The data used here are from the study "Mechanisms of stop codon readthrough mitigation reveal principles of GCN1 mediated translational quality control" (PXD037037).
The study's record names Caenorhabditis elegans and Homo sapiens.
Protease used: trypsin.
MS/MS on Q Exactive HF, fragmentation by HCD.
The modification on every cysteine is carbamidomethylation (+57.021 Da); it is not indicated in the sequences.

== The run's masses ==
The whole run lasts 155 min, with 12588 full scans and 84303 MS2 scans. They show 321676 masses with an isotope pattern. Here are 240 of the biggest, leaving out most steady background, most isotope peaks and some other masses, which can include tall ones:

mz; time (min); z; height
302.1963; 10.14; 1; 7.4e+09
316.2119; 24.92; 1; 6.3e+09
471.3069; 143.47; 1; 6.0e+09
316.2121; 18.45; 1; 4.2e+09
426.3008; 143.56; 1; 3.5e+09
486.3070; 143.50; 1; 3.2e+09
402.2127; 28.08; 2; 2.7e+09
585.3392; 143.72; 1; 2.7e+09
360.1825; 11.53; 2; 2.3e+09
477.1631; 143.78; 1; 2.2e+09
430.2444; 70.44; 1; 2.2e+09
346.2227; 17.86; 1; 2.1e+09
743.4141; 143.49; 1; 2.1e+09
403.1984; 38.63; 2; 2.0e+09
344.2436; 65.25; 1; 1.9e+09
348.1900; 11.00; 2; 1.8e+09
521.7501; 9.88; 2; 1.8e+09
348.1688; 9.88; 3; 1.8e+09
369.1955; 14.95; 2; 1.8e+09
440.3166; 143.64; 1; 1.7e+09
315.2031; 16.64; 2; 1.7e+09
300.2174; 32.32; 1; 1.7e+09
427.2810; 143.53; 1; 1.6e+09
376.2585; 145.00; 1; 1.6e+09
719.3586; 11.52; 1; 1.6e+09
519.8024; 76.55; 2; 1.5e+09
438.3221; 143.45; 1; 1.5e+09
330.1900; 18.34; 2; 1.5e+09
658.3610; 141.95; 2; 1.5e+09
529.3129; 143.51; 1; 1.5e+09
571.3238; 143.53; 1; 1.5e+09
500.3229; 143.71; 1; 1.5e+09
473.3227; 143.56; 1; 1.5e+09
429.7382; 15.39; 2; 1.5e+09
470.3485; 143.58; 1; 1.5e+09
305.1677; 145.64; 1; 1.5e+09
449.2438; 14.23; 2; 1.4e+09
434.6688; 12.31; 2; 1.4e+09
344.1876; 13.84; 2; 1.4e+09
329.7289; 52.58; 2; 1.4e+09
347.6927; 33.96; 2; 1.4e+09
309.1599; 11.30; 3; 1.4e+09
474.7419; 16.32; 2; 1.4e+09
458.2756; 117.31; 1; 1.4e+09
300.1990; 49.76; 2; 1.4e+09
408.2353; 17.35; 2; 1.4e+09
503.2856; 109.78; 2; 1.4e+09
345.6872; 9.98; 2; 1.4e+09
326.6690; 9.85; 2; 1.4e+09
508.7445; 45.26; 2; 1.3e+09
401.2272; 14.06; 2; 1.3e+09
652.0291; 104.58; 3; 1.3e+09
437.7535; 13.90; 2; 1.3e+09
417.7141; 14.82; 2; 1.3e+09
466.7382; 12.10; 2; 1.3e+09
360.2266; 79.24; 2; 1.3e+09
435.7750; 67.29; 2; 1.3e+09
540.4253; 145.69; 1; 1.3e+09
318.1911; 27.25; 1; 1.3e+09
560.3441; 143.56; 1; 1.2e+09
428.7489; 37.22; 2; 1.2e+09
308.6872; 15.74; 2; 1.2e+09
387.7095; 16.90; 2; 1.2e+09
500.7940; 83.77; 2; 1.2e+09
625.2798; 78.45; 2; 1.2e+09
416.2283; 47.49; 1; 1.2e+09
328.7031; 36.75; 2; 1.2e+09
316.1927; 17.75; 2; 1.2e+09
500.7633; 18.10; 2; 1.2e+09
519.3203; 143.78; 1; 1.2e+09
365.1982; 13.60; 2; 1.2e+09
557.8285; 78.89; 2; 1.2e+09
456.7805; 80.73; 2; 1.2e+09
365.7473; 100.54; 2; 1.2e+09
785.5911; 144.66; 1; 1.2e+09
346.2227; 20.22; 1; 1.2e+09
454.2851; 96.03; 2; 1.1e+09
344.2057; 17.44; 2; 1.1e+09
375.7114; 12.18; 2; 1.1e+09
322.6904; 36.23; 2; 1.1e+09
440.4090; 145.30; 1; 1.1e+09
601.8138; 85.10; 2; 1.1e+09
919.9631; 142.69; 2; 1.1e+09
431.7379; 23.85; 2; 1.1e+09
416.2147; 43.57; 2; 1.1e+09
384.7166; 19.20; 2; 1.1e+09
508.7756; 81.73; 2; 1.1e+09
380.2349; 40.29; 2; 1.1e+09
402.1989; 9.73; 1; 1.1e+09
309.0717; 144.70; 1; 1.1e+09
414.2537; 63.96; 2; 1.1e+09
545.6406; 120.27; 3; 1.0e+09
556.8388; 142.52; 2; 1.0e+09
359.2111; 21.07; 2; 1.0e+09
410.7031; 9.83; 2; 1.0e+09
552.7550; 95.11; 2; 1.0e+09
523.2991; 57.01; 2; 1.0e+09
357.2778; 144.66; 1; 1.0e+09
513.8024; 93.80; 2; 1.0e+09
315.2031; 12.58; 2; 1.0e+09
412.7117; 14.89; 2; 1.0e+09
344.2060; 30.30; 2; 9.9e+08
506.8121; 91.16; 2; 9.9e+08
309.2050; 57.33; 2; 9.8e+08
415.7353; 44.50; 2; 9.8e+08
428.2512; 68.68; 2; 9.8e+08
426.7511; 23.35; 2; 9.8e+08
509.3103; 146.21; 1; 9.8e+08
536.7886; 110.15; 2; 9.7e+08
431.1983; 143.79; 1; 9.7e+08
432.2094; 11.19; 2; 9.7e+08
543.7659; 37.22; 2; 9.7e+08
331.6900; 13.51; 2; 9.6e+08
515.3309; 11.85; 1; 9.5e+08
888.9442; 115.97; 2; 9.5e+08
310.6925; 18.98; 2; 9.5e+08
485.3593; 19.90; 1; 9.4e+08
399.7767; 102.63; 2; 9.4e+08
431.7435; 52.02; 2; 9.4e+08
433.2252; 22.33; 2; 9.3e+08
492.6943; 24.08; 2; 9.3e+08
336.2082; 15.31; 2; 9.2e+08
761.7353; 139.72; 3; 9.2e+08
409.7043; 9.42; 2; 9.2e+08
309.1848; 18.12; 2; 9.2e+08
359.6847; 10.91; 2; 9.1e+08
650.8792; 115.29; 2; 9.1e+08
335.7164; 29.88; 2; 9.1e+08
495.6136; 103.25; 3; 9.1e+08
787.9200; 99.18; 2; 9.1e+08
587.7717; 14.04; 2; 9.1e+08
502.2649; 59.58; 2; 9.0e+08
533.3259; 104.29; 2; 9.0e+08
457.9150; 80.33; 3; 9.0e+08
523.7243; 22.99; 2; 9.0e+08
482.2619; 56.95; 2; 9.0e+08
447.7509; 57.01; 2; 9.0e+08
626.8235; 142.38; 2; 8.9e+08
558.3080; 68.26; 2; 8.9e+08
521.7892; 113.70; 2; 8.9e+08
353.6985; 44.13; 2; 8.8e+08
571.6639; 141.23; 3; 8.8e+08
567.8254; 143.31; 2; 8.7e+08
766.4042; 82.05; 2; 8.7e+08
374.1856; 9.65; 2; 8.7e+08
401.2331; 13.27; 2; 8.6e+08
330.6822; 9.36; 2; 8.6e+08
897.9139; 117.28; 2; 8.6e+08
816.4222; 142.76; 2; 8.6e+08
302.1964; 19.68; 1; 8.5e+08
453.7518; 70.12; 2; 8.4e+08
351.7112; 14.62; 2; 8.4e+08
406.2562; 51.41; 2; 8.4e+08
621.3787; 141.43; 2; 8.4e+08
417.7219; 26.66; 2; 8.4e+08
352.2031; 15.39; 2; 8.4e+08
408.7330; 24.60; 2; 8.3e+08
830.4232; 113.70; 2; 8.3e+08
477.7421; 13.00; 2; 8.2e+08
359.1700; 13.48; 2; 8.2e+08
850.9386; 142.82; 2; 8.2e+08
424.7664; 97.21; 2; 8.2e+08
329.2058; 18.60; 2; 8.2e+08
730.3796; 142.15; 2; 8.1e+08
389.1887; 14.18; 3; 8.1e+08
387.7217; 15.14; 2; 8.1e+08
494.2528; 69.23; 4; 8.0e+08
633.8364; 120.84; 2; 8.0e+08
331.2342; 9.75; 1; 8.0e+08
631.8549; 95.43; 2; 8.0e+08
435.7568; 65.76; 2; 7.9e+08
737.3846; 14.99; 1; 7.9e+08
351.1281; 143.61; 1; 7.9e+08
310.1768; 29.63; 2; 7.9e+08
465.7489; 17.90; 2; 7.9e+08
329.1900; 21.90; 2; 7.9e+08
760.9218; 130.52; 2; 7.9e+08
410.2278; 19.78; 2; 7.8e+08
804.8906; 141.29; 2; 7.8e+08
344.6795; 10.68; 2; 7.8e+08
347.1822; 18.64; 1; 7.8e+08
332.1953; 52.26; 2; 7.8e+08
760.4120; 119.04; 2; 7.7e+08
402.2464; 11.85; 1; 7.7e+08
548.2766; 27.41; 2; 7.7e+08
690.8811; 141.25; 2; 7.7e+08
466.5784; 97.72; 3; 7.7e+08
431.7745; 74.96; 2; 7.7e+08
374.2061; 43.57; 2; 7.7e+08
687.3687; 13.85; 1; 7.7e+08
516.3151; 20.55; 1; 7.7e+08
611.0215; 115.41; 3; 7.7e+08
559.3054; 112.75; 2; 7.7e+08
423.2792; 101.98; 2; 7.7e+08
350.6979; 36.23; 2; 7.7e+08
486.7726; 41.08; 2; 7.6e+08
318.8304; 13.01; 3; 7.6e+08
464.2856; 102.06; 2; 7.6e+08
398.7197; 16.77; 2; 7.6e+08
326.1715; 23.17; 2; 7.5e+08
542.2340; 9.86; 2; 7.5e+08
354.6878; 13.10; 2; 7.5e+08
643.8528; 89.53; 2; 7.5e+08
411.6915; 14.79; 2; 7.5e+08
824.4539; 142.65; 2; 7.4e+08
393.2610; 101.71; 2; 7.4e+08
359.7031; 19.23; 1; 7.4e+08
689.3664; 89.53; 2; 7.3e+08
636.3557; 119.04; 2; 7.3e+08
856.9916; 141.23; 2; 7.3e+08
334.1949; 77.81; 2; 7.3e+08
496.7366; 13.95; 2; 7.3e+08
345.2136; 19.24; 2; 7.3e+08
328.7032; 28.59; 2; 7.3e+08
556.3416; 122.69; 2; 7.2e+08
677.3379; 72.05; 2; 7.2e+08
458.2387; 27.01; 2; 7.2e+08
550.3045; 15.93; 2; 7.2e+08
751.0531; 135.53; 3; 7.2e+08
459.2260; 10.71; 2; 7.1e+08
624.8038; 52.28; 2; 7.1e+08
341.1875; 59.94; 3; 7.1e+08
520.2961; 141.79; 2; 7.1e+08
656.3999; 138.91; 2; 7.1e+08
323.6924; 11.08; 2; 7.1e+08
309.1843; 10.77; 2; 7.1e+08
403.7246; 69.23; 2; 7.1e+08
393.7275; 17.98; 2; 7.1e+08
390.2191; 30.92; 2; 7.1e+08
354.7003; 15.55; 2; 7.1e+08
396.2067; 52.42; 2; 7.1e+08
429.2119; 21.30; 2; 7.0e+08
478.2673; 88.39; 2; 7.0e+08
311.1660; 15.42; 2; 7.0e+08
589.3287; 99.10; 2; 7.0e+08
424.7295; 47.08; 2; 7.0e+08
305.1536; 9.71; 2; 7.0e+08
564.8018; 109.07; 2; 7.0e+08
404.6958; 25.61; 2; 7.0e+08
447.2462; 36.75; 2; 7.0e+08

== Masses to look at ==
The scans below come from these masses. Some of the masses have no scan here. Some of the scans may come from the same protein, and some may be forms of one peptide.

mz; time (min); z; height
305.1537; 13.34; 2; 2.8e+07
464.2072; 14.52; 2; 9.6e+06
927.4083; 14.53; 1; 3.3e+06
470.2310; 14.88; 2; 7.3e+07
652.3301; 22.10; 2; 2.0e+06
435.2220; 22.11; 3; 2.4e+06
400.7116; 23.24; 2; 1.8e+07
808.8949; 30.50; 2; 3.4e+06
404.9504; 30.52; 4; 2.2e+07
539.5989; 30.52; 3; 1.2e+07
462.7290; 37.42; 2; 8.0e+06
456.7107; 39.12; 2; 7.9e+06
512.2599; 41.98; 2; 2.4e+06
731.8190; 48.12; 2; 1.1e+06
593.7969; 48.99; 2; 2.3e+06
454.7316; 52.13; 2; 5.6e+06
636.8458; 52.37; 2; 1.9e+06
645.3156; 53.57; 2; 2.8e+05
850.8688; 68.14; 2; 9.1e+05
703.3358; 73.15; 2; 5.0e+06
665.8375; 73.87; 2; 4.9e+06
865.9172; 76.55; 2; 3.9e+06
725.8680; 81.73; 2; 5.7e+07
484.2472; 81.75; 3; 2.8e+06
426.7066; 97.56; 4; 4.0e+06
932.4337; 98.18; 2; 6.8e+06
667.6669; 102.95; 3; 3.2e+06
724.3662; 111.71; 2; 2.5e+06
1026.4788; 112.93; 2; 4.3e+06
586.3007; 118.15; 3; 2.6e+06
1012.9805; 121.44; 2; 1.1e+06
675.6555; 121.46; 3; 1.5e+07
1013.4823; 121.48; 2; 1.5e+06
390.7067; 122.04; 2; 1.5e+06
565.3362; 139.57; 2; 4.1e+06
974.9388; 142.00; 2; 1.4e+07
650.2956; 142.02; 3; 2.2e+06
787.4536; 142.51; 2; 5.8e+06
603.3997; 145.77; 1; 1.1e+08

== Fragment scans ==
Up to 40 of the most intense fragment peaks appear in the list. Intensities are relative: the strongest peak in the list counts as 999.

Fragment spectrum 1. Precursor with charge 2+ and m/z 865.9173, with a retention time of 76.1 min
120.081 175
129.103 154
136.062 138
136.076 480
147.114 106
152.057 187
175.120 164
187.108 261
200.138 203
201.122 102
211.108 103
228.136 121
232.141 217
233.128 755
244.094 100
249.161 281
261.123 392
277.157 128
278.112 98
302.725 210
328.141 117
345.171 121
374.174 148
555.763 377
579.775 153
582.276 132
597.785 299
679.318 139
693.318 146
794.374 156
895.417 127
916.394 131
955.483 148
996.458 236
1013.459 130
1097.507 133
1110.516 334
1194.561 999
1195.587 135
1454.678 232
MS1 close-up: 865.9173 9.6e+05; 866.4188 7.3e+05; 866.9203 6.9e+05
Fragment assignments:
ion	m/z
y_1+	175.120
y_2+	232.141
y_7+	693.318
y_8+	794.374
y_9+	895.417
y_10+	996.458
y_11+	1097.507
y_12+	1194.561
y_12++	597.785
y_13++	679.318
y_14+	1454.678
b_2+	277.157
a_2+	249.161
int. PY-CO	233.128
int. PY	261.123
Imm-Y	136.076
Best hit: YLPYPTTTTTTSGDGR - high, 99%

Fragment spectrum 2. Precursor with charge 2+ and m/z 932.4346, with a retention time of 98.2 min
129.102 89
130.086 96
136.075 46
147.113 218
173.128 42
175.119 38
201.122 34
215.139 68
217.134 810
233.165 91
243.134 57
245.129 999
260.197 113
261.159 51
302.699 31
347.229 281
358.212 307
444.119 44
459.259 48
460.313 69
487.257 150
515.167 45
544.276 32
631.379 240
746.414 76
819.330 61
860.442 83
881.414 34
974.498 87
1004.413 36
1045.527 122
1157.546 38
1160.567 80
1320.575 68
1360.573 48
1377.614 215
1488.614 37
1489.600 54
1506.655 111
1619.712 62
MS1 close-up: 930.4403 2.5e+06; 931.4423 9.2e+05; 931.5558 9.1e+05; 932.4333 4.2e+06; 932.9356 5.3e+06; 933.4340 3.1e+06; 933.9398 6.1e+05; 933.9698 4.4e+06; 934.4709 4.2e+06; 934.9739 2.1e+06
Fragment assignments:
ion	m/z
y_1+	147.113
y_2+	260.197
y_3+	347.229
y_4+	460.313
y_6+	631.379
y_7+	746.414
y_8+	860.442
y_9+	974.498
y_10+	1045.527
y_11+	1160.567
y_12+	1320.575
y_13+	1377.614
y_14+	1506.655
y_15+	1619.712
b_2+	245.129
b_3+	358.212
b_4+	487.257
b_5+	544.276
b_7+	819.330
b_9+	1004.413
y_1-H2O+	129.102
y_1-NH3+	130.086
y_13-NH3+	1360.573
y_14-H2O+	1488.614
y_14-NH3+	1489.600
a_2+	217.134
a_4+	459.259
int. IS-CO	173.128
int. IS	201.122
int. LE-CO	215.139
int. FL-CO	233.165
int. LE	243.134
int. FL	261.159
Best hit: PFLEGCDANNDGNISIK - high, 99%

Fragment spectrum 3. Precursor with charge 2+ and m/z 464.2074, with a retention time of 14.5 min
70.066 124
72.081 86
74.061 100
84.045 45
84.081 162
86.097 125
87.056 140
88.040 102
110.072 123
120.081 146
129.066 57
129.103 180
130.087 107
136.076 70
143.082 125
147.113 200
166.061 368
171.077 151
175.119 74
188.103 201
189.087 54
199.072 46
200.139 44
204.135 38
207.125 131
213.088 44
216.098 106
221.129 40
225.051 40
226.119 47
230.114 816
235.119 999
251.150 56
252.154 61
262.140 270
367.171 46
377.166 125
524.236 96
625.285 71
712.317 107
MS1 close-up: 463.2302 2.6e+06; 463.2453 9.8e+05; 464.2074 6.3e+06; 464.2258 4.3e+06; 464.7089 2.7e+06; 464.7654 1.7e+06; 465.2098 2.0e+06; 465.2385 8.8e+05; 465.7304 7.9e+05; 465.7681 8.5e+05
Fragment assignments:
ion	m/z
y_1+	147.113
y_2+	262.140
y_3+	377.166
y_4+	524.236
y_5+	625.285
y_6+	712.317
b_2+	216.098
y_1-H2O+	129.103
y_1-NH3+	130.087
b_2-NH3+	199.072
a_1+	87.056
a_2+	188.103
Imm-T	74.061
Imm-K-NH3	84.081
Imm-D	88.040
Imm-F	120.081
Best hit: NTSTFDDK - high, 99%

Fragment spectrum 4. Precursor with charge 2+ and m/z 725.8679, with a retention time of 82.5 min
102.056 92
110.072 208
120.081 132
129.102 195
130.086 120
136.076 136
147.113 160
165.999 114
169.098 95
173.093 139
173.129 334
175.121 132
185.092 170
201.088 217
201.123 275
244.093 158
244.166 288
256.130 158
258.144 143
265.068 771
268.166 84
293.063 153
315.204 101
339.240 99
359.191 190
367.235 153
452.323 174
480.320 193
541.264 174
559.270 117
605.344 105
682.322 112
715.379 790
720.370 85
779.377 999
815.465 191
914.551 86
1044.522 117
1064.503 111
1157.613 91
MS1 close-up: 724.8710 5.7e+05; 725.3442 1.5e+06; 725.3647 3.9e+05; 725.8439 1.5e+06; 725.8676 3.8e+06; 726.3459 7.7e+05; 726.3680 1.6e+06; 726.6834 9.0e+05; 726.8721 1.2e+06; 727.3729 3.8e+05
Fragment assignments:
ion	m/z
y_1+	147.113
y_5+	682.322
y_6+	779.377
b_2+	201.088
b_6+	559.270
y_1-H2O+	129.102
y_1-NH3+	130.086
y_6-CH4SO+	715.379
b_6-H2O+	541.264
a_2+	173.093
int. SGL	258.144
int. TSGL	359.191
Imm-E	102.056
Imm-Y	136.076
Best hit: AETSGLIPPYQM[+15.9949]K - fairly high, 85% / something unlisted - very low, 15%

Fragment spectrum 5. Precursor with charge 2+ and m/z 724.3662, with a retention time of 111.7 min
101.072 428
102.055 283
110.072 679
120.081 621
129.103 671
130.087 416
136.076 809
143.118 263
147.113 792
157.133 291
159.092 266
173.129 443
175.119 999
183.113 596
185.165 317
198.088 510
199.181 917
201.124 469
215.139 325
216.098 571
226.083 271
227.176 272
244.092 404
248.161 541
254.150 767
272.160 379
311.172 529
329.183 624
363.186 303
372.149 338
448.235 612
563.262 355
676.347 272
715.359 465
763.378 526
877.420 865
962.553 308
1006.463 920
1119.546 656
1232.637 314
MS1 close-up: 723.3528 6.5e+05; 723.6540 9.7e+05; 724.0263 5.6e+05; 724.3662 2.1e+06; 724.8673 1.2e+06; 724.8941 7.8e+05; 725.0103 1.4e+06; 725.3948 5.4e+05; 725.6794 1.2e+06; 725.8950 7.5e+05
Fragment assignments:
ion	m/z
y_1+	175.119
y_4+	448.235
y_5+	563.262
y_6+	676.347
y_7+	763.378
y_8+	877.420
y_9+	1006.463
y_10+	1119.546
y_11+	1232.637
b_2+	216.098
b_3+	329.183
b_2-H2O+	198.088
b_3-H2O+	311.172
a_1+	101.072
parent-H2O++	715.359
int. SL-CO	173.129
int. SL-H2O	183.113
int. LL-CO	199.181
int. SL	201.124
int. EN-H2O	226.083
int. LL	227.176
int. EN	244.092
Imm-E	102.055
Best hit: QSLLENSIDMAAR - high, 99%

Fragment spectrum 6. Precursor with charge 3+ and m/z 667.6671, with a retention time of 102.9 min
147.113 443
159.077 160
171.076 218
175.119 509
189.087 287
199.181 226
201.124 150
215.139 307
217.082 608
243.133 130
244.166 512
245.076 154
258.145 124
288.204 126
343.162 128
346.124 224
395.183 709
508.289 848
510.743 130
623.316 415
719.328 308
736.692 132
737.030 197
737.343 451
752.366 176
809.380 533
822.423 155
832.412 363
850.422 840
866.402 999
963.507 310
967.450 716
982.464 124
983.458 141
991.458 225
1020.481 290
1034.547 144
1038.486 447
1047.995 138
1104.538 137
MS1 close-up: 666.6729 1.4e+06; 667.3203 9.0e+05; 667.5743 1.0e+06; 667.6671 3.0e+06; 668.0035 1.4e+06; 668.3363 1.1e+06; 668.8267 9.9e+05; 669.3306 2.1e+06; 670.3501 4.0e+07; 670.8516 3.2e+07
Fragment assignments:
ion	m/z
y_1+	175.119
y_2+	288.204
y_4+	508.289
y_5+	623.316
y_6+	752.366
y_7+	809.380
y_8+	866.402
y_9+	967.450
y_10+	1038.486
b_3+	395.183
b_7+	737.343
b_8+	850.422
b_9+	963.507
b_10+	1034.547
y_10-H2O+	1020.481
y_10-H2O++	510.743
b_3-H2O++	189.087
b_7-H2O+	719.328
b_8-H2O+	832.412
a_8+	822.423
int. GT	159.077
int. TI	215.139
int. ED-CO	217.082
int. ED	245.076
int. PSGT	343.162
Best hit: AWHPSGTIIATGGEDGYIR - high, 99%

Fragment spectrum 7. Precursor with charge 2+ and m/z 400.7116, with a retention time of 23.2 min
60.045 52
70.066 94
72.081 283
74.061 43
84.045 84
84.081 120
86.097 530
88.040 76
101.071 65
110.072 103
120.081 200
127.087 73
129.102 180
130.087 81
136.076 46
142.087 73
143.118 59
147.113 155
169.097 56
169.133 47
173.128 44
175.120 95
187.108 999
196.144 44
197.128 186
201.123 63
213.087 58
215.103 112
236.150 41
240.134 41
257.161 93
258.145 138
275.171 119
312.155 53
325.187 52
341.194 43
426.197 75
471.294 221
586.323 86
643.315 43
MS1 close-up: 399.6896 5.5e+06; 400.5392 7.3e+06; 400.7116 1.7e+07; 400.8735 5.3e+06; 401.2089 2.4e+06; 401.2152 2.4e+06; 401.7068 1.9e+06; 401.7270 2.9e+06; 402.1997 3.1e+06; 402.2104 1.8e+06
Fragment assignments:
ion	m/z
y_1+	147.113
y_2+	275.171
y_4+	471.294
y_4++	236.150
y_5+	586.323
b_2+	215.103
y_1-H2O+	129.102
y_1-NH3+	130.087
y_2-H2O+	257.161
y_2-NH3+	258.145
a_1+	88.040
a_2+	187.108
int. PV-CO	169.133
int. PV	197.128
int. DP	213.087
int. VDP	312.155
int. PVQ	325.187
Imm-P	70.066
Imm-V	72.081
Imm-Q-NH3	84.045
Imm-K-NH3	84.081
Imm-Q	101.071
Best hit: DVDPVQK - medium, 70% / something unlisted - very low, 30%

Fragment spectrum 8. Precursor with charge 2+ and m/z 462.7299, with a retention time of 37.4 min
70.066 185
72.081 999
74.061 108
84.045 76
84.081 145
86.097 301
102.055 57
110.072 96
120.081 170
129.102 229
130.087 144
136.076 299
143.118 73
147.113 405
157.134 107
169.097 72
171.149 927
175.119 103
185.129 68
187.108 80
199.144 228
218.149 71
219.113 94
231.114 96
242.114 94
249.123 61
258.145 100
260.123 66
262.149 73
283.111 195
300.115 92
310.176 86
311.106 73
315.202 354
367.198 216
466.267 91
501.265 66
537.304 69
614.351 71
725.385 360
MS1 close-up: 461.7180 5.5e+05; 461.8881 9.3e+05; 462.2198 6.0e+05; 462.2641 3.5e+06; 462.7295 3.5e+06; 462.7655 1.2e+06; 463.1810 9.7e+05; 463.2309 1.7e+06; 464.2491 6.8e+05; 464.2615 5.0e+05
Fragment assignments:
ion	m/z
y_1+	147.113
y_2+	218.149
y_3+	315.202
y_5+	501.265
y_6+	614.351
b_2+	311.106
y_1-H2O+	129.102
y_1-NH3+	130.087
a_2+	283.111
Imm-P	70.066
Imm-K-NH3	84.081
Imm-L/I	86.097
Imm-Y	136.076
Best hit: M[+15.9949]YIADPAK - high, 99%

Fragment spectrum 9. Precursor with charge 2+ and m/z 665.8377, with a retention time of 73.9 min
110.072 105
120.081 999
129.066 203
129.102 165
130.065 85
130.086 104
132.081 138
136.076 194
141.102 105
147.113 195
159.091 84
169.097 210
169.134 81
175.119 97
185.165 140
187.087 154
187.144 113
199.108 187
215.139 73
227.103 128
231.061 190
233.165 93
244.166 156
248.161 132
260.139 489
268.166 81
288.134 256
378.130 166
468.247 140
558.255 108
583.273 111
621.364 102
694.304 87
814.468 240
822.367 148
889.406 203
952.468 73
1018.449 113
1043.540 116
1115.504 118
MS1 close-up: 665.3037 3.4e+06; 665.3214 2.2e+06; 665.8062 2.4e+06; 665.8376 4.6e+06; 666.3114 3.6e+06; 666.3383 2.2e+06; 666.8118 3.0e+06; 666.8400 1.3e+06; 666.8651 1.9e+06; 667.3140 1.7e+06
Fragment assignments:
ion	m/z
y_1+	147.113
y_2+	244.166
y_8+	814.468
y_10+	1043.540
b_2+	288.134
y_1-H2O+	129.102
y_1-NH3+	130.086
a_2+	260.139
Imm-W	159.091
Best hit: TWNDPSITTAPK - fairly high, 90%

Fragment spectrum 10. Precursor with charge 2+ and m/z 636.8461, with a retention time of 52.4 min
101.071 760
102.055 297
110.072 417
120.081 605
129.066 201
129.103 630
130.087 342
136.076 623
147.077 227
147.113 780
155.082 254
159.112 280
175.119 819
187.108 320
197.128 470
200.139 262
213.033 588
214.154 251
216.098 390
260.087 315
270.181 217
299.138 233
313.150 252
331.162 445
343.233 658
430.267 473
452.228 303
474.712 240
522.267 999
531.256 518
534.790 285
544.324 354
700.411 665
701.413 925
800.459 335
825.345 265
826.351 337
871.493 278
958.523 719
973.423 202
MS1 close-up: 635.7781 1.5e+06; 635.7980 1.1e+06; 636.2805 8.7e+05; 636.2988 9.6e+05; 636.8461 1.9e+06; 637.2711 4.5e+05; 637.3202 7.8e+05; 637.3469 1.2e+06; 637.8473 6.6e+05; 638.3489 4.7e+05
Fragment assignments:
ion	m/z
y_1+	147.113
y_3+	343.233
y_4+	430.267
y_7+	800.459
y_8+	871.493
y_9+	958.523
b_2+	187.108
y_1-H2O+	129.103
y_1-NH3+	130.087
y_10-H2O++	534.790
a_2+	159.112
Imm-Q	101.071
Imm-E	102.055
Best hit: VSQSAEQLSPVK - high, 99%

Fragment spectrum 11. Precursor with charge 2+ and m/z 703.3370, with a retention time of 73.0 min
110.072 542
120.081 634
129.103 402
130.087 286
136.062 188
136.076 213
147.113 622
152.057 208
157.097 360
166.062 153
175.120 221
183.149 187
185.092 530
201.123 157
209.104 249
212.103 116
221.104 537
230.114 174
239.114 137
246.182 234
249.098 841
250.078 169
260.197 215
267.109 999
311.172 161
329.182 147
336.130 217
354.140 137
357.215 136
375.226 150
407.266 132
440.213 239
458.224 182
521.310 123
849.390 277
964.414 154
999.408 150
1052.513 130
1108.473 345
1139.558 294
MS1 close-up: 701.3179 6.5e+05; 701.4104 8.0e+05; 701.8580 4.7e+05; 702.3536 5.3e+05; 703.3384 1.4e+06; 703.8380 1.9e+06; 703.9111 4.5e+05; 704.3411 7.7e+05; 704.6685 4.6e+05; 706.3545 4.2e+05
Fragment assignments:
ion	m/z
y_1+	147.113
y_2+	260.197
y_3+	407.266
y_4+	521.310
y_10+	1139.558
b_2+	267.109
b_3+	354.140
b_9+	999.408
y_1-H2O+	129.103
y_1-NH3+	130.087
b_2-H2O+	249.098
b_3-H2O+	336.130
a_2+	239.114
int. SL	201.123
Imm-H	110.072
Imm-F	120.081
Best hit: EHSTDDSLNFIK - high, 99%

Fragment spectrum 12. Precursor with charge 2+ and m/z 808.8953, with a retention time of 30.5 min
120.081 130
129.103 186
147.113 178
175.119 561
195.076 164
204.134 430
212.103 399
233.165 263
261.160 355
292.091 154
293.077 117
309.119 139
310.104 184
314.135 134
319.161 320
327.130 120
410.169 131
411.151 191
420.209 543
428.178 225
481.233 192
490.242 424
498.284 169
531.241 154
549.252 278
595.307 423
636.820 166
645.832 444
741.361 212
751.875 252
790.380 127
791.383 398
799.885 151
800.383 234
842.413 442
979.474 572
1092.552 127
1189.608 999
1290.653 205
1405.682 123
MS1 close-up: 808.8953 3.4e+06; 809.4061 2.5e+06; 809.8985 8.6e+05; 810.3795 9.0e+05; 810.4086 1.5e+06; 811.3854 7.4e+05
Fragment assignments:
ion	m/z
y_1+	175.119
y_6+	741.361
y_7+	842.413
y_8+	979.474
y_8++	490.242
y_9+	1092.552
y_10+	1189.608
y_10++	595.307
y_11+	1290.653
y_11++	645.832
y_12+	1405.682
y_13++	751.875
b_2+	212.103
b_3+	327.130
b_4+	428.178
y_8-H2O++	481.233
y_11-H2O++	636.820
b_2-NH3+	195.076
b_3-H2O+	309.119
b_3-NH3+	310.104
b_4-H2O+	410.169
b_4-NH3+	411.151
parent-H2O++	799.885
parent-NH3++	800.383
int. PDT	314.135
Best hit: NPDTPIHTNESVHR - high, 99%

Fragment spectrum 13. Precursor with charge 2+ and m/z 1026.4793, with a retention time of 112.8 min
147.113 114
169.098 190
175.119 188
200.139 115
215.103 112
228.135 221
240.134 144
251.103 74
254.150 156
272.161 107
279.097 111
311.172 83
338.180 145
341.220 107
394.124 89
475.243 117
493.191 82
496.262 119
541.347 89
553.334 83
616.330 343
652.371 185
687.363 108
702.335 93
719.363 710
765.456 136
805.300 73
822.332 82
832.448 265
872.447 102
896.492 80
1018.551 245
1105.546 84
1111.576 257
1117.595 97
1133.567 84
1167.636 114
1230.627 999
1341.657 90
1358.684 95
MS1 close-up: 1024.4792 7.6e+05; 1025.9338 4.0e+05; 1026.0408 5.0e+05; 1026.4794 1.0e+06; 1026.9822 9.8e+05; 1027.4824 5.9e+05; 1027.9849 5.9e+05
Fragment assignments: none
Best hit: no confident match

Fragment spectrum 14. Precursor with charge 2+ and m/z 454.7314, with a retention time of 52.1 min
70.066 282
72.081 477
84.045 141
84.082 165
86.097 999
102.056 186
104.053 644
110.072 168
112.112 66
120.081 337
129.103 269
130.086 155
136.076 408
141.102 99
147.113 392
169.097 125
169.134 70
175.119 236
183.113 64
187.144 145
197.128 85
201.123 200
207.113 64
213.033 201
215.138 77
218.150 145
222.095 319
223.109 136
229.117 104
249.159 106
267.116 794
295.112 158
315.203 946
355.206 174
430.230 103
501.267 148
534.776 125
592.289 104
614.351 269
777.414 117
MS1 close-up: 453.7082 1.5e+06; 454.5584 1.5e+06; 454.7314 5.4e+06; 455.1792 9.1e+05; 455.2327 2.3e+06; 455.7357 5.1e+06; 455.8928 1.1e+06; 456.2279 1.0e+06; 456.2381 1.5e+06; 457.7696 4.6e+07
Compared with scan 8, the neutral mass is about 16.00 Da lighter. Shared peaks include scan 8's y_1+, y_2+, y_3+, y_5+ and y_6+. Shifted by that mass: that scan's b_2+ to 295.112.
Fragment assignments:
ion	m/z
y_1+	147.113
y_2+	218.150
y_3+	315.203
y_4+	430.230
y_5+	501.267
y_6+	614.351
y_7+	777.414
b_2+	295.112
y_1-H2O+	129.103
y_1-NH3+	130.086
y_2-NH3+	201.123
a_2+	267.116
int. PA-CO	141.102
int. PA	169.097
Imm-P	70.066
Imm-K-NH3	84.082
Imm-L/I	86.097
Imm-M	104.053
Imm-Y	136.076
Best hit: MYIADPAK - high, 99%

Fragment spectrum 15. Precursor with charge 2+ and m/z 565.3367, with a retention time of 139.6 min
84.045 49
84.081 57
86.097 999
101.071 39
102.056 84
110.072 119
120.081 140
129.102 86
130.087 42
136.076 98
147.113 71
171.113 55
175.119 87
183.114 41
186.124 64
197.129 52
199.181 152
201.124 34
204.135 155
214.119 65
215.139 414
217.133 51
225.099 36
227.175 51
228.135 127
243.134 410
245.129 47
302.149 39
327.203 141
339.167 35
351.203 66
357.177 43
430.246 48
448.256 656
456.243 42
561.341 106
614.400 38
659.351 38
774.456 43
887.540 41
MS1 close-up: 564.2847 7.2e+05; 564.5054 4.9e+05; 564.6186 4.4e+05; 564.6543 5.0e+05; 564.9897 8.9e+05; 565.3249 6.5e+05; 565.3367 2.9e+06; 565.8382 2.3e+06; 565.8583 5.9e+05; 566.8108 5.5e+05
Fragment assignments:
ion	m/z
y_1+	147.113
y_2+	204.135
y_3+	351.203
y_4+	448.256
y_5+	561.341
y_7+	774.456
y_8+	887.540
b_2+	243.134
y_1-H2O+	129.102
y_1-NH3+	130.087
y_2-H2O+	186.124
y_4-H2O+	430.246
a_2+	215.139
int. NV	214.119
int. PF-CO	217.133
int. LN	228.135
int. PF	245.129
int. PFG	302.149
int. LNV	327.203
int. ELN-H2O	339.167
int. ELN	357.177
int. ELNV	456.243
Imm-E-H2O	84.045
Imm-K-NH3	84.081
Imm-L/I	86.097
Imm-E	102.056
Imm-F	120.081
Best hit: IELNVIPFGK - high, 99%

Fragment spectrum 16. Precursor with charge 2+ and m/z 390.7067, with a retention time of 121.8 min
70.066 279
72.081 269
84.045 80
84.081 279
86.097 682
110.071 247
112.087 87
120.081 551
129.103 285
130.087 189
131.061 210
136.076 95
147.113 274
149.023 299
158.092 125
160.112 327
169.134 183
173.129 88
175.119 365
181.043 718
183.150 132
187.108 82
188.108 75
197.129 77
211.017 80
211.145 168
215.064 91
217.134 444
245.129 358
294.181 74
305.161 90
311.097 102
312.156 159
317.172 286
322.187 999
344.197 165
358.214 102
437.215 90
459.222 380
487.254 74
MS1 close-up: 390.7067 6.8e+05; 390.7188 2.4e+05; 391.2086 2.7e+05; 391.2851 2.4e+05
Fragment assignments: none
Best hit: no reliable match

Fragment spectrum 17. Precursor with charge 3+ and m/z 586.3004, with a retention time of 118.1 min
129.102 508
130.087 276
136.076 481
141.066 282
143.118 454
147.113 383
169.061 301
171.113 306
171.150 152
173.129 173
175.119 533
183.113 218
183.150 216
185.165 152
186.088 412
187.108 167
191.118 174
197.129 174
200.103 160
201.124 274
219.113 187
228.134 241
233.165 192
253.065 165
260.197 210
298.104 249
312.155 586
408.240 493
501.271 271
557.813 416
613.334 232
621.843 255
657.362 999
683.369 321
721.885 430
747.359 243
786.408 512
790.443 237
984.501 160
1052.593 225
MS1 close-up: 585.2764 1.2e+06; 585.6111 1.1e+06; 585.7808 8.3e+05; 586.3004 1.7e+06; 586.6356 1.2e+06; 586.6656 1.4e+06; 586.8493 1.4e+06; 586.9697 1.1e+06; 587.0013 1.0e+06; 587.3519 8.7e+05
Fragment assignments:
ion	m/z
y_1+	175.119
y_6++	408.240
y_8++	501.271
y_9++	557.813
y_10++	621.843
y_11++	657.362
y_12++	721.885
y_13++	786.408
b_2+	186.088
y_8-NH3+	984.501
y_10-NH3++	613.334
b_2-NH3+	169.061
b_3-NH3+	298.104
int. AQ	200.103
Best hit: ANEEAQLADLLERER - high, 99%

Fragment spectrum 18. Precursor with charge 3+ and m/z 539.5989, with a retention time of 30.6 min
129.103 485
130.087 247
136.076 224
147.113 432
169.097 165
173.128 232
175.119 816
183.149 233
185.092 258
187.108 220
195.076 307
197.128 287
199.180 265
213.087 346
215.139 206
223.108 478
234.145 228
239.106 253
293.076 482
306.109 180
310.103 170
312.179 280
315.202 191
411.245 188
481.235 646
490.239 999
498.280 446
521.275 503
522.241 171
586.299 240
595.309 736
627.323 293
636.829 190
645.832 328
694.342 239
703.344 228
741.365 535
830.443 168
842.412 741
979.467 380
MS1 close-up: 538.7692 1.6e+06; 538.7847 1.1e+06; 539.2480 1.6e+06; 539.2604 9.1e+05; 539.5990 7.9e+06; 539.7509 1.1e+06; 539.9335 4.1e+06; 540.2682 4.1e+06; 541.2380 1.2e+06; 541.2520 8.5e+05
The same neutral mass as scan 12, in a different charge state and at about the same time. Shared peaks include scan 12's y_1+, y_6+, y_7+, y_8+, y_8++, y_10++ and y_11++.
Fragment assignments:
ion	m/z
y_1+	175.119
y_2+	312.179
y_3+	411.245
y_4+	498.280
y_5+	627.323
y_6+	741.365
y_7+	842.412
y_8+	979.467
y_8++	490.239
y_10++	595.309
y_11++	645.832
y_12++	703.344
y_8-H2O++	481.235
y_10-H2O++	586.299
y_11-H2O++	636.829
y_12-H2O++	694.342
b_2-NH3+	195.076
b_3-NH3+	310.103
int. SV-H2O	169.097
int. PD-CO	185.092
int. SV	187.108
int. PD	213.087
Best hit: NPDTPIHTNESVHR - high, 99%

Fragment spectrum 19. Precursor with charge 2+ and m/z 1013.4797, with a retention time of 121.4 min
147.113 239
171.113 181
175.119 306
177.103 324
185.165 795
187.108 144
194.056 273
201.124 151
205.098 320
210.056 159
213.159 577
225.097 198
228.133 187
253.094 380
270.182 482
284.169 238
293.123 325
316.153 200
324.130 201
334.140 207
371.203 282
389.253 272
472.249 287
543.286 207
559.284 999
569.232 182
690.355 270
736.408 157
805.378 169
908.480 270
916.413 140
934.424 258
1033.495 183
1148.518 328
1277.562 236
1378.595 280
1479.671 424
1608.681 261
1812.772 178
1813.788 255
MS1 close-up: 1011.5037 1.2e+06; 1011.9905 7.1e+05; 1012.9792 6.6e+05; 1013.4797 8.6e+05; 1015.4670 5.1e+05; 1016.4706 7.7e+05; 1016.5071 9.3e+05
Fragment assignments:
ion	m/z
y_1+	147.113
y_2+	284.169
y_3+	371.203
y_4+	472.249
y_5+	543.286
y_6+	690.355
y_7+	805.378
y_8+	934.424
y_9+	1033.495
y_10+	1148.518
y_11+	1277.562
y_12+	1378.595
y_13+	1479.671
y_16+	1812.772
b_2+	213.159
b_3+	270.182
y_8-H2O+	916.413
a_2+	185.165
int. IG	171.113
int. GF-CO	177.103
int. GF	205.098
int. SH	225.097
int. GFE	334.140
y_16+ M+1	1813.788
Best hit: VIGFETTEDVEDFATSHK with an M+1 precursor - high, 99%

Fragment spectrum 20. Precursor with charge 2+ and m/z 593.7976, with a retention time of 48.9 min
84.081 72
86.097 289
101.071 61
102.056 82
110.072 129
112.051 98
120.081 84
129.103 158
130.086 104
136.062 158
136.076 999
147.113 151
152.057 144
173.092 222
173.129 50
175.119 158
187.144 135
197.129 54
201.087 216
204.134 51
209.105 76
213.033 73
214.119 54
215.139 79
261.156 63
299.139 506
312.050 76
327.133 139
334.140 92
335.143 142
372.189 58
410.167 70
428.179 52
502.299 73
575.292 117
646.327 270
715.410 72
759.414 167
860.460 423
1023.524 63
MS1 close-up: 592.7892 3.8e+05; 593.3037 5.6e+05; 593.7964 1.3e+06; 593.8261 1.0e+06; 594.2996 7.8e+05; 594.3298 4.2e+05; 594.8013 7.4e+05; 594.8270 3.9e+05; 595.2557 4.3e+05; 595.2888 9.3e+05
Fragment assignments:
ion	m/z
y_1+	175.119
y_5+	575.292
y_6+	646.327
y_7+	759.414
y_8+	860.460
y_9+	1023.524
b_2+	327.133
b_3+	428.179
b_3-H2O+	410.167
a_2+	299.139
int. AT	173.092
int. TL-CO	187.144
int. TL-H2O	197.129
int. TL	215.139
Imm-L/I	86.097
Imm-Y	136.076
Best hit: YYTLANNATR - high, 99%

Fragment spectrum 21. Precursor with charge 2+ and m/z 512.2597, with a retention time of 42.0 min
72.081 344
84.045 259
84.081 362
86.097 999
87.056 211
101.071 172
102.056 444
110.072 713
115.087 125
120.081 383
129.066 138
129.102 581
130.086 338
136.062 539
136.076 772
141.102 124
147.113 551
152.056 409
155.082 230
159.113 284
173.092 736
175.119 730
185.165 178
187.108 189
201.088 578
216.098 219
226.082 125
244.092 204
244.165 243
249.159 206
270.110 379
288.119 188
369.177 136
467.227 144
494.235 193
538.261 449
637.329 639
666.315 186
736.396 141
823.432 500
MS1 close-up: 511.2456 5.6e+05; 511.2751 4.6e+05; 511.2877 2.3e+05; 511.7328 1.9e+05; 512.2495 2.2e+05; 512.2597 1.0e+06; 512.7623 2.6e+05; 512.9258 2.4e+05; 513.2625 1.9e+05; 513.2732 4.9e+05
Fragment assignments:
ion	m/z
y_1+	175.119
y_3+	467.227
y_4+	538.261
y_5+	637.329
y_6+	736.396
y_7+	823.432
b_2+	201.088
b_3+	288.119
b_3-H2O+	270.110
b_4-H2O+	369.177
a_2+	173.092
Imm-V	72.081
Imm-E-H2O	84.045
Imm-E	102.056
Imm-Y	136.076
Best hit: AESVVAYER - high, 99%

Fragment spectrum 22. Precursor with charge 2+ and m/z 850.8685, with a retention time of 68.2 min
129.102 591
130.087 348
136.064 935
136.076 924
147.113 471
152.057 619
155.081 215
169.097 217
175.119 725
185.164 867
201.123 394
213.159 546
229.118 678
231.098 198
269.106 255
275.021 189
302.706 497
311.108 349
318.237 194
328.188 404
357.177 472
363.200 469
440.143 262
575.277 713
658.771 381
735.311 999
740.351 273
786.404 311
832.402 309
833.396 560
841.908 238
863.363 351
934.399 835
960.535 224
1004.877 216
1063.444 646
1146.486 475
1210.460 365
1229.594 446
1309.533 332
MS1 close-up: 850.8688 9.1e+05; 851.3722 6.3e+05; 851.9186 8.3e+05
Fragment assignments:
ion	m/z
y_1+	175.119
y_3+	363.200
y_5+	575.277
y_6+	735.311
y_7+	863.363
y_8+	934.399
y_9+	1063.444
y_10+	1210.460
b_2+	229.118
b_3+	328.188
y_10-CH4SO+	1146.486
a_2+	201.123
int. YM[+15.9949]	311.108
Imm-Y	136.076
Best hit: LDVYM[+15.9949]EAQCPDTSR - high, 99%

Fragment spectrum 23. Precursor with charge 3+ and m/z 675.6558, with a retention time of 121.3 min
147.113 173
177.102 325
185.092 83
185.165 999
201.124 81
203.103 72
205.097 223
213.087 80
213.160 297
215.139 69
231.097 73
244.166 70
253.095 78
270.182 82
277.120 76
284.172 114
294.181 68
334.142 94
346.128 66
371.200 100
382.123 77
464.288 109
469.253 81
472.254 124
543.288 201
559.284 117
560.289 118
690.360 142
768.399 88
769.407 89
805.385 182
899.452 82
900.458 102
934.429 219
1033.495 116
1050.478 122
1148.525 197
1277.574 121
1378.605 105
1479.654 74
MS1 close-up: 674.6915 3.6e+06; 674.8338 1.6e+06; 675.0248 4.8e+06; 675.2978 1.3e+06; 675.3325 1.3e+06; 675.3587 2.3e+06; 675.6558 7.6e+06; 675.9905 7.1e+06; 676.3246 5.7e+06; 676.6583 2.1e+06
Fragment assignments:
ion	m/z
y_1+	147.113
y_2+	284.172
y_3+	371.200
y_4+	472.254
y_5+	543.288
y_6+	690.360
y_7+	805.385
y_8+	934.429
y_9+	1033.495
y_10+	1148.525
y_11+	1277.574
y_12+	1378.605
y_13+	1479.654
b_2+	213.160
b_3+	270.182
y_3-H2O++	177.102
a_2+	185.165
int. TT-H2O	185.092
int. TT	203.103
int. GF	205.097
int. ET-H2O	213.087
int. ET	231.097
int. FE	277.120
int. GFE	334.142
int. TED	346.128
Best hit: VIGFETTEDVEDFATSHK - high, 99%

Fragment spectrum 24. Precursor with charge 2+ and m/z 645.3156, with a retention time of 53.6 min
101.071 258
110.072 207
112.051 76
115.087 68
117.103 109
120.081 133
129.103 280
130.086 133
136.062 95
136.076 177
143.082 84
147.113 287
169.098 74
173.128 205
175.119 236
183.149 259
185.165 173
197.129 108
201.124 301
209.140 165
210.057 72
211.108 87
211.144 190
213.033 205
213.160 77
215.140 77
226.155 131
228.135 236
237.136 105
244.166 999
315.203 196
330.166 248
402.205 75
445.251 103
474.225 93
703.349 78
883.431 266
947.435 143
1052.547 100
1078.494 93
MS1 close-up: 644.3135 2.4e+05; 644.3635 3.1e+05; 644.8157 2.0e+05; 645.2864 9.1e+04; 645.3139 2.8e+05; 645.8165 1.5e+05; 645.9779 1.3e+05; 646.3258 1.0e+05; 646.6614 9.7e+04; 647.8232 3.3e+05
Fragment assignments:
ion	m/z
y_1+	175.119
y_5+	703.349
y_7+	947.435
y_7++	474.225
b_2+	215.140
y_7-CH4SO+	883.431
b_2-H2O+	197.129
a_3+	315.203
Imm-Q	101.071
Imm-Y	136.076
Best hit: LTQPM[+15.9949]YYTTR - medium, 75% / something unlisted - very low, 25%

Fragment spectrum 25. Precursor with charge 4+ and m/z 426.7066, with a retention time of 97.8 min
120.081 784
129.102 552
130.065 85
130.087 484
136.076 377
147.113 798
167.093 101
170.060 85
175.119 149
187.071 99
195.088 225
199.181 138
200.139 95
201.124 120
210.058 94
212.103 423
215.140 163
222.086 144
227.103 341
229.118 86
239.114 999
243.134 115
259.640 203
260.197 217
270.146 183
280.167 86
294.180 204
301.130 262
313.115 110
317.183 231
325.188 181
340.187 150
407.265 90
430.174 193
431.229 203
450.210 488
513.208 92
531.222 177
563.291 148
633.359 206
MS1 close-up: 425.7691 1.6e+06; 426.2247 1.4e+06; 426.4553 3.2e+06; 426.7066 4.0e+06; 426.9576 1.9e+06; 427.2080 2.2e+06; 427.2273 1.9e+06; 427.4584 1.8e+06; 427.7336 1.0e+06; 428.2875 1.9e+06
Fragment assignments: none
Best hit: no confident match

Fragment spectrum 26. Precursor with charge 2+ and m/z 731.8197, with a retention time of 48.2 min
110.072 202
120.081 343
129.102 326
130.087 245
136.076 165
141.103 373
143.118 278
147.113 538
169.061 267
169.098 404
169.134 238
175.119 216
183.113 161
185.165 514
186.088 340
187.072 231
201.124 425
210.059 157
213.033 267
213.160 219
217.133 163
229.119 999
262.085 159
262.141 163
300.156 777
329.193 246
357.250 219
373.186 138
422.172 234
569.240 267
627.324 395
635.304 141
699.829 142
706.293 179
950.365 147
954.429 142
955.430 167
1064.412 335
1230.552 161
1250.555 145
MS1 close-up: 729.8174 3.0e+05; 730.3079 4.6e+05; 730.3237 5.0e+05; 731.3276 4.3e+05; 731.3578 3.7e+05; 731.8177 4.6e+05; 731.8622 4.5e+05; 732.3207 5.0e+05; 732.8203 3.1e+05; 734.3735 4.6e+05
Fragment assignments:
ion	m/z
y_1+	147.113
y_2+	262.141
y_3+	422.172
y_4+	569.240
y_5+	706.293
y_7+	950.365
y_8+	1064.412
b_2+	229.119
b_3+	300.156
y_1-H2O+	129.102
y_1-NH3+	130.087
a_2+	201.124
int. DA	187.072
Imm-H	110.072
Imm-F	120.081
Best hit: IDAVNEDHFCDK - high, 99%

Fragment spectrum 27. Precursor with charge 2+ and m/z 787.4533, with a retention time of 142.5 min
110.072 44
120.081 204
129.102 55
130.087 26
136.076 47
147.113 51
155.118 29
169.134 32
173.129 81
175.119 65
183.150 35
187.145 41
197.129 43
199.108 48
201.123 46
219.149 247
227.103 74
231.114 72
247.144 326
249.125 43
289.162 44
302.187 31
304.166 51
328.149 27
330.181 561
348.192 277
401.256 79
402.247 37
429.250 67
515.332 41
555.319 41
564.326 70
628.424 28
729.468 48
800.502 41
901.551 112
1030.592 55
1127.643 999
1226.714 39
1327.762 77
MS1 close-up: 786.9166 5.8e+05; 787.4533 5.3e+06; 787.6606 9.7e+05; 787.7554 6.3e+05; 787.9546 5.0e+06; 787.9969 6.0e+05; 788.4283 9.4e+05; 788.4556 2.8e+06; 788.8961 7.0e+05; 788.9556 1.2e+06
Fragment assignments:
ion	m/z
y_1+	175.119
y_3+	289.162
y_4+	402.247
y_5+	515.332
y_7+	729.468
y_8+	800.502
y_9+	901.551
y_10+	1030.592
y_11+	1127.643
y_11++	564.326
y_12+	1226.714
y_13+	1327.762
b_2+	247.144
b_3+	348.192
y_11-H2O++	555.319
b_3-H2O+	330.181
b_4-H2O+	429.250
a_2+	219.149
int. VP-CO	169.134
int. TV-CO	173.129
int. VP	197.129
int. PE-CO	199.108
int. TV	201.123
int. PE	227.103
int. FT-H2O	231.114
int. FT	249.125
int. PET	328.149
Imm-F	120.081
Best hit: VFTVPETATILLGGR - high, 99%

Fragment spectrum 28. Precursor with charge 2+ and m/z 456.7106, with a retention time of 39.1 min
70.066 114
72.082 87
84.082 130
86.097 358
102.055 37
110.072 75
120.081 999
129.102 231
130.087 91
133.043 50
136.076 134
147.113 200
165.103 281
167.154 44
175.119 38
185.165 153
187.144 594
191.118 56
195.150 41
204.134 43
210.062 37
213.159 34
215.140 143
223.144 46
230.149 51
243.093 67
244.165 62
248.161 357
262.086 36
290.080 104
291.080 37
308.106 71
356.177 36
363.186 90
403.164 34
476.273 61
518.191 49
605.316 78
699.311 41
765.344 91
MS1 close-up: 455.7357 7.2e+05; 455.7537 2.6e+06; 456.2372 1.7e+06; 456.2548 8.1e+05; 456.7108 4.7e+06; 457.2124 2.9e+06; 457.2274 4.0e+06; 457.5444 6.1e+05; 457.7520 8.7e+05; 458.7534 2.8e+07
Fragment assignments:
ion	m/z
y_1+	147.113
y_2+	248.161
y_3+	363.186
y_4+	476.273
y_5+	605.316
y_6+	765.344
b_2+	308.106
y_1-H2O+	129.102
y_1-NH3+	130.087
y_2-H2O+	230.149
int. CE-CO	262.086
int. CE	290.080
int. CEL	403.164
int. CELD	518.191
Imm-K-NH3	84.082
Imm-L/I	86.097
Imm-E	102.055
Imm-F	120.081
Imm-C(cam)	133.043
Best hit: FCELDTK - high, 99%

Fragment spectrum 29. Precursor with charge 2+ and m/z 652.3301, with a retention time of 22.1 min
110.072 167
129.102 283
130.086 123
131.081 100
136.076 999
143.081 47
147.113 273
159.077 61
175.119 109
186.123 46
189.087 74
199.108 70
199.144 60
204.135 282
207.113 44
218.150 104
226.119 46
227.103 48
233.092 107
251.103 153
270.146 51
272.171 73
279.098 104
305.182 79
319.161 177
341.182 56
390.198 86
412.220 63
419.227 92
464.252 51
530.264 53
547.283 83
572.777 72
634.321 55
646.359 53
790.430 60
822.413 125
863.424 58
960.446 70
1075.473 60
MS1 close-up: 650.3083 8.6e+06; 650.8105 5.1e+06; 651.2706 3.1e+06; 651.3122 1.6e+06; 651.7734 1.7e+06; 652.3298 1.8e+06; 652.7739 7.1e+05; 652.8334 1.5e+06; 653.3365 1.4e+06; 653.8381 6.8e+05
Fragment assignments:
ion	m/z
y_1+	147.113
y_2+	204.135
y_3+	319.161
y_4+	390.198
y_8+	790.430
y_9++	464.252
b_2+	189.087
y_1-H2O+	129.102
y_1-NH3+	130.086
y_2-H2O+	186.123
Imm-H	110.072
Best hit: STSTHSSIIAN[+0.9840]GK - high, 99%

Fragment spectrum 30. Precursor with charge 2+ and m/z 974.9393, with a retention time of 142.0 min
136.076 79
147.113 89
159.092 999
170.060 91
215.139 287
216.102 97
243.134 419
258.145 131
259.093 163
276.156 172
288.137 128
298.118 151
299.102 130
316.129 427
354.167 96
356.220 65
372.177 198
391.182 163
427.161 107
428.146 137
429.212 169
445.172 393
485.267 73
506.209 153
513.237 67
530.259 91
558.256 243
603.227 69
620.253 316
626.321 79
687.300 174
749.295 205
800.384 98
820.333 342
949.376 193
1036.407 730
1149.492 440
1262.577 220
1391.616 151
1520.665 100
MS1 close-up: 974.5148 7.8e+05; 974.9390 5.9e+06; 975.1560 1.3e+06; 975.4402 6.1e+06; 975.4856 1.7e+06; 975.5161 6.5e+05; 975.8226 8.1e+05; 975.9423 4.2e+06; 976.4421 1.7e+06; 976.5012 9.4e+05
Fragment assignments:
ion	m/z
y_1+	147.113
y_2+	276.156
y_3+	391.182
y_4+	506.209
y_5+	620.253
y_6+	749.295
y_7+	820.333
y_8+	949.376
y_9+	1036.407
y_10+	1149.492
y_11+	1262.577
y_12+	1391.616
y_13+	1520.665
b_2+	243.134
b_3+	429.212
b_4+	558.256
b_5+	687.300
b_6+	800.384
y_2-H2O+	258.145
y_5-NH3+	603.227
a_2+	215.139
a_4+	530.259
int. EE	259.093
int. EW-CO	288.137
int. EW-H2O	298.118
int. EW	316.129
int. EEL-H2O	354.167
int. ELL	356.220
int. EEL	372.177
int. EWE-H2O	427.161
int. EWE	445.172
Imm-W	159.092
Best hit: LEWEELLSEAENDDEK - high, 99%

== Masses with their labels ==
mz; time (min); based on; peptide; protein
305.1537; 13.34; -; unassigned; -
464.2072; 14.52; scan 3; NTSTFDDK; unc-132
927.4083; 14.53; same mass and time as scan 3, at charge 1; NTSTFDDK; unc-132
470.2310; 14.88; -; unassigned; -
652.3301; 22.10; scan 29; STSTHSSIIAN[+0.9840]GK; ANK_REP_REGION domain-containing protein (A0A8S4SL88)
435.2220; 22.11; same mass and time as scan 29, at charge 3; STSTHSSIIAN[+0.9840]GK; ANK_REP_REGION domain-containing protein (A0A8S4SL88)
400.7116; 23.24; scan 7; DVDPVQK (uncertain); Transmembrane protein 199 (Q19259), if the peptide is right
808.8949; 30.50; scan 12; NPDTPIHTNESVHR; eif-3.I
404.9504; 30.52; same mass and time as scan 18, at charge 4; NPDTPIHTNESVHR; eif-3.I
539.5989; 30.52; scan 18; NPDTPIHTNESVHR; eif-3.I
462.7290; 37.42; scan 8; M[+15.9949]YIADPAK; try-14
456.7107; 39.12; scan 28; FCELDTK; ost-1
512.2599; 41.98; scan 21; AESVVAYER; ajm-1
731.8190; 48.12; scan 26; IDAVNEDHFCDK; try-14
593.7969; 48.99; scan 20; YYTLANNATR; unc-132
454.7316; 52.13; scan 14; MYIADPAK; try-14
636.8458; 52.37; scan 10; VSQSAEQLSPVK; ANK_REP_REGION domain-containing protein (A0A8S4SL88)
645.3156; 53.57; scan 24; LTQPM[+15.9949]YYTTR (uncertain); ajm-1, if the peptide is right
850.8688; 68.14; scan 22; LDVYM[+15.9949]EAQCPDTSR; C02D5.2
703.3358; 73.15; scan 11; EHSTDDSLNFIK; Delta(3,5)-Delta(2,4)-dienoyl-CoA isomerase, mitochondrial (Q9TYL2)
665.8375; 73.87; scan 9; TWNDPSITTAPK; ajm-1
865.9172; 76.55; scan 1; YLPYPTTTTTTSGDGR; ajm-1
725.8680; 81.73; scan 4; AETSGLIPPYQM[+15.9949]K; Cytochrome b-c1 complex subunit 7 (Q9N5E4)
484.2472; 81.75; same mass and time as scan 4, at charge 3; AETSGLIPPYQM[+15.9949]K; Cytochrome b-c1 complex subunit 7 (Q9N5E4)
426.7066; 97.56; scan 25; unassigned; -
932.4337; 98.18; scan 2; PFLEGCDANNDGNISIK; ost-1
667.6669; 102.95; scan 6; AWHPSGTIIATGGEDGYIR; eif-3.I
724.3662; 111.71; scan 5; QSLLENSIDMAAR; Delta(3,5)-Delta(2,4)-dienoyl-CoA isomerase, mitochondrial (Q9TYL2)
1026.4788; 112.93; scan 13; unassigned; -
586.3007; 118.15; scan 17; ANEEAQLADLLERER; ajm-1
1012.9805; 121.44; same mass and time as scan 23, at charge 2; VIGFETTEDVEDFATSHK; try-14
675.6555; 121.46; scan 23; VIGFETTEDVEDFATSHK; try-14
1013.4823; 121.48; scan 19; VIGFETTEDVEDFATSHK with an M+1 precursor; try-14
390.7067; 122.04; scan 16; unassigned; -
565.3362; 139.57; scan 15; IELNVIPFGK; C02D5.2
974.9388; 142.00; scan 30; LEWEELLSEAENDDEK; ost-1
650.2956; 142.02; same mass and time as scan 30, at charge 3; LEWEELLSEAENDDEK; ost-1
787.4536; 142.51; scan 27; VFTVPETATILLGGR; unc-132
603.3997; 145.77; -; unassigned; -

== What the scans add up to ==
- Scans 1, 9, 17 and 21: 4 peptides of Apical junction molecule ajm-1 (ajm-1, A0A1C3NSL9). These scans cover residues 220-231, 396-411, 849-863 and 1135-1143 of its 1644 residues. Scan 24 may belong here too.
- Scans 2, 28 and 30: 3 peptides of SPARC (ost-1, P34714). These scans cover residues 173-188, 198-204 and 231-247 of its 264 residues.
- Scans 3, 20 and 27: 3 peptides of NadR/Ttd14 AAA domain-containing protein (unc-132, O01619). These scans cover residues 136-150, 246-255 and 286-293 of its 501 residues.
- Scans 5 and 11: 2 peptides of Delta(3,5)-Delta(2,4)-dienoyl-CoA isomerase, mitochondrial (CELE_Y25C1A.13, Q9TYL2). These scans cover residues 223-235 and 256-267 of its 297 residues.
- Scans 6, 12 and 18: 2 peptides of Eukaryotic translation initiation factor 3 subunit I (eif-3.I, Q965S8). These scans cover residues 177-190 and 294-312 of its 327 residues.
- Scans 8, 14, 19, 23 and 26: 3 peptides of Peptidase S1 domain-containing protein (try-14, Q9GPA1). These scans cover residues 17-24, 104-115 and 151-168 of its 279 residues.
- Scans 10 and 29: 2 peptides of ANK_REP_REGION domain-containing protein (CELE_T07C4.3, A0A8S4SL88). These scans cover residues 402-414 and 548-559 of its 651 residues.
- Scans 15 and 22: 2 peptides of GILT-like protein C02D5.2 (C02D5.2, P34276). These scans cover residues 141-154 and 173-182 of its 323 residues.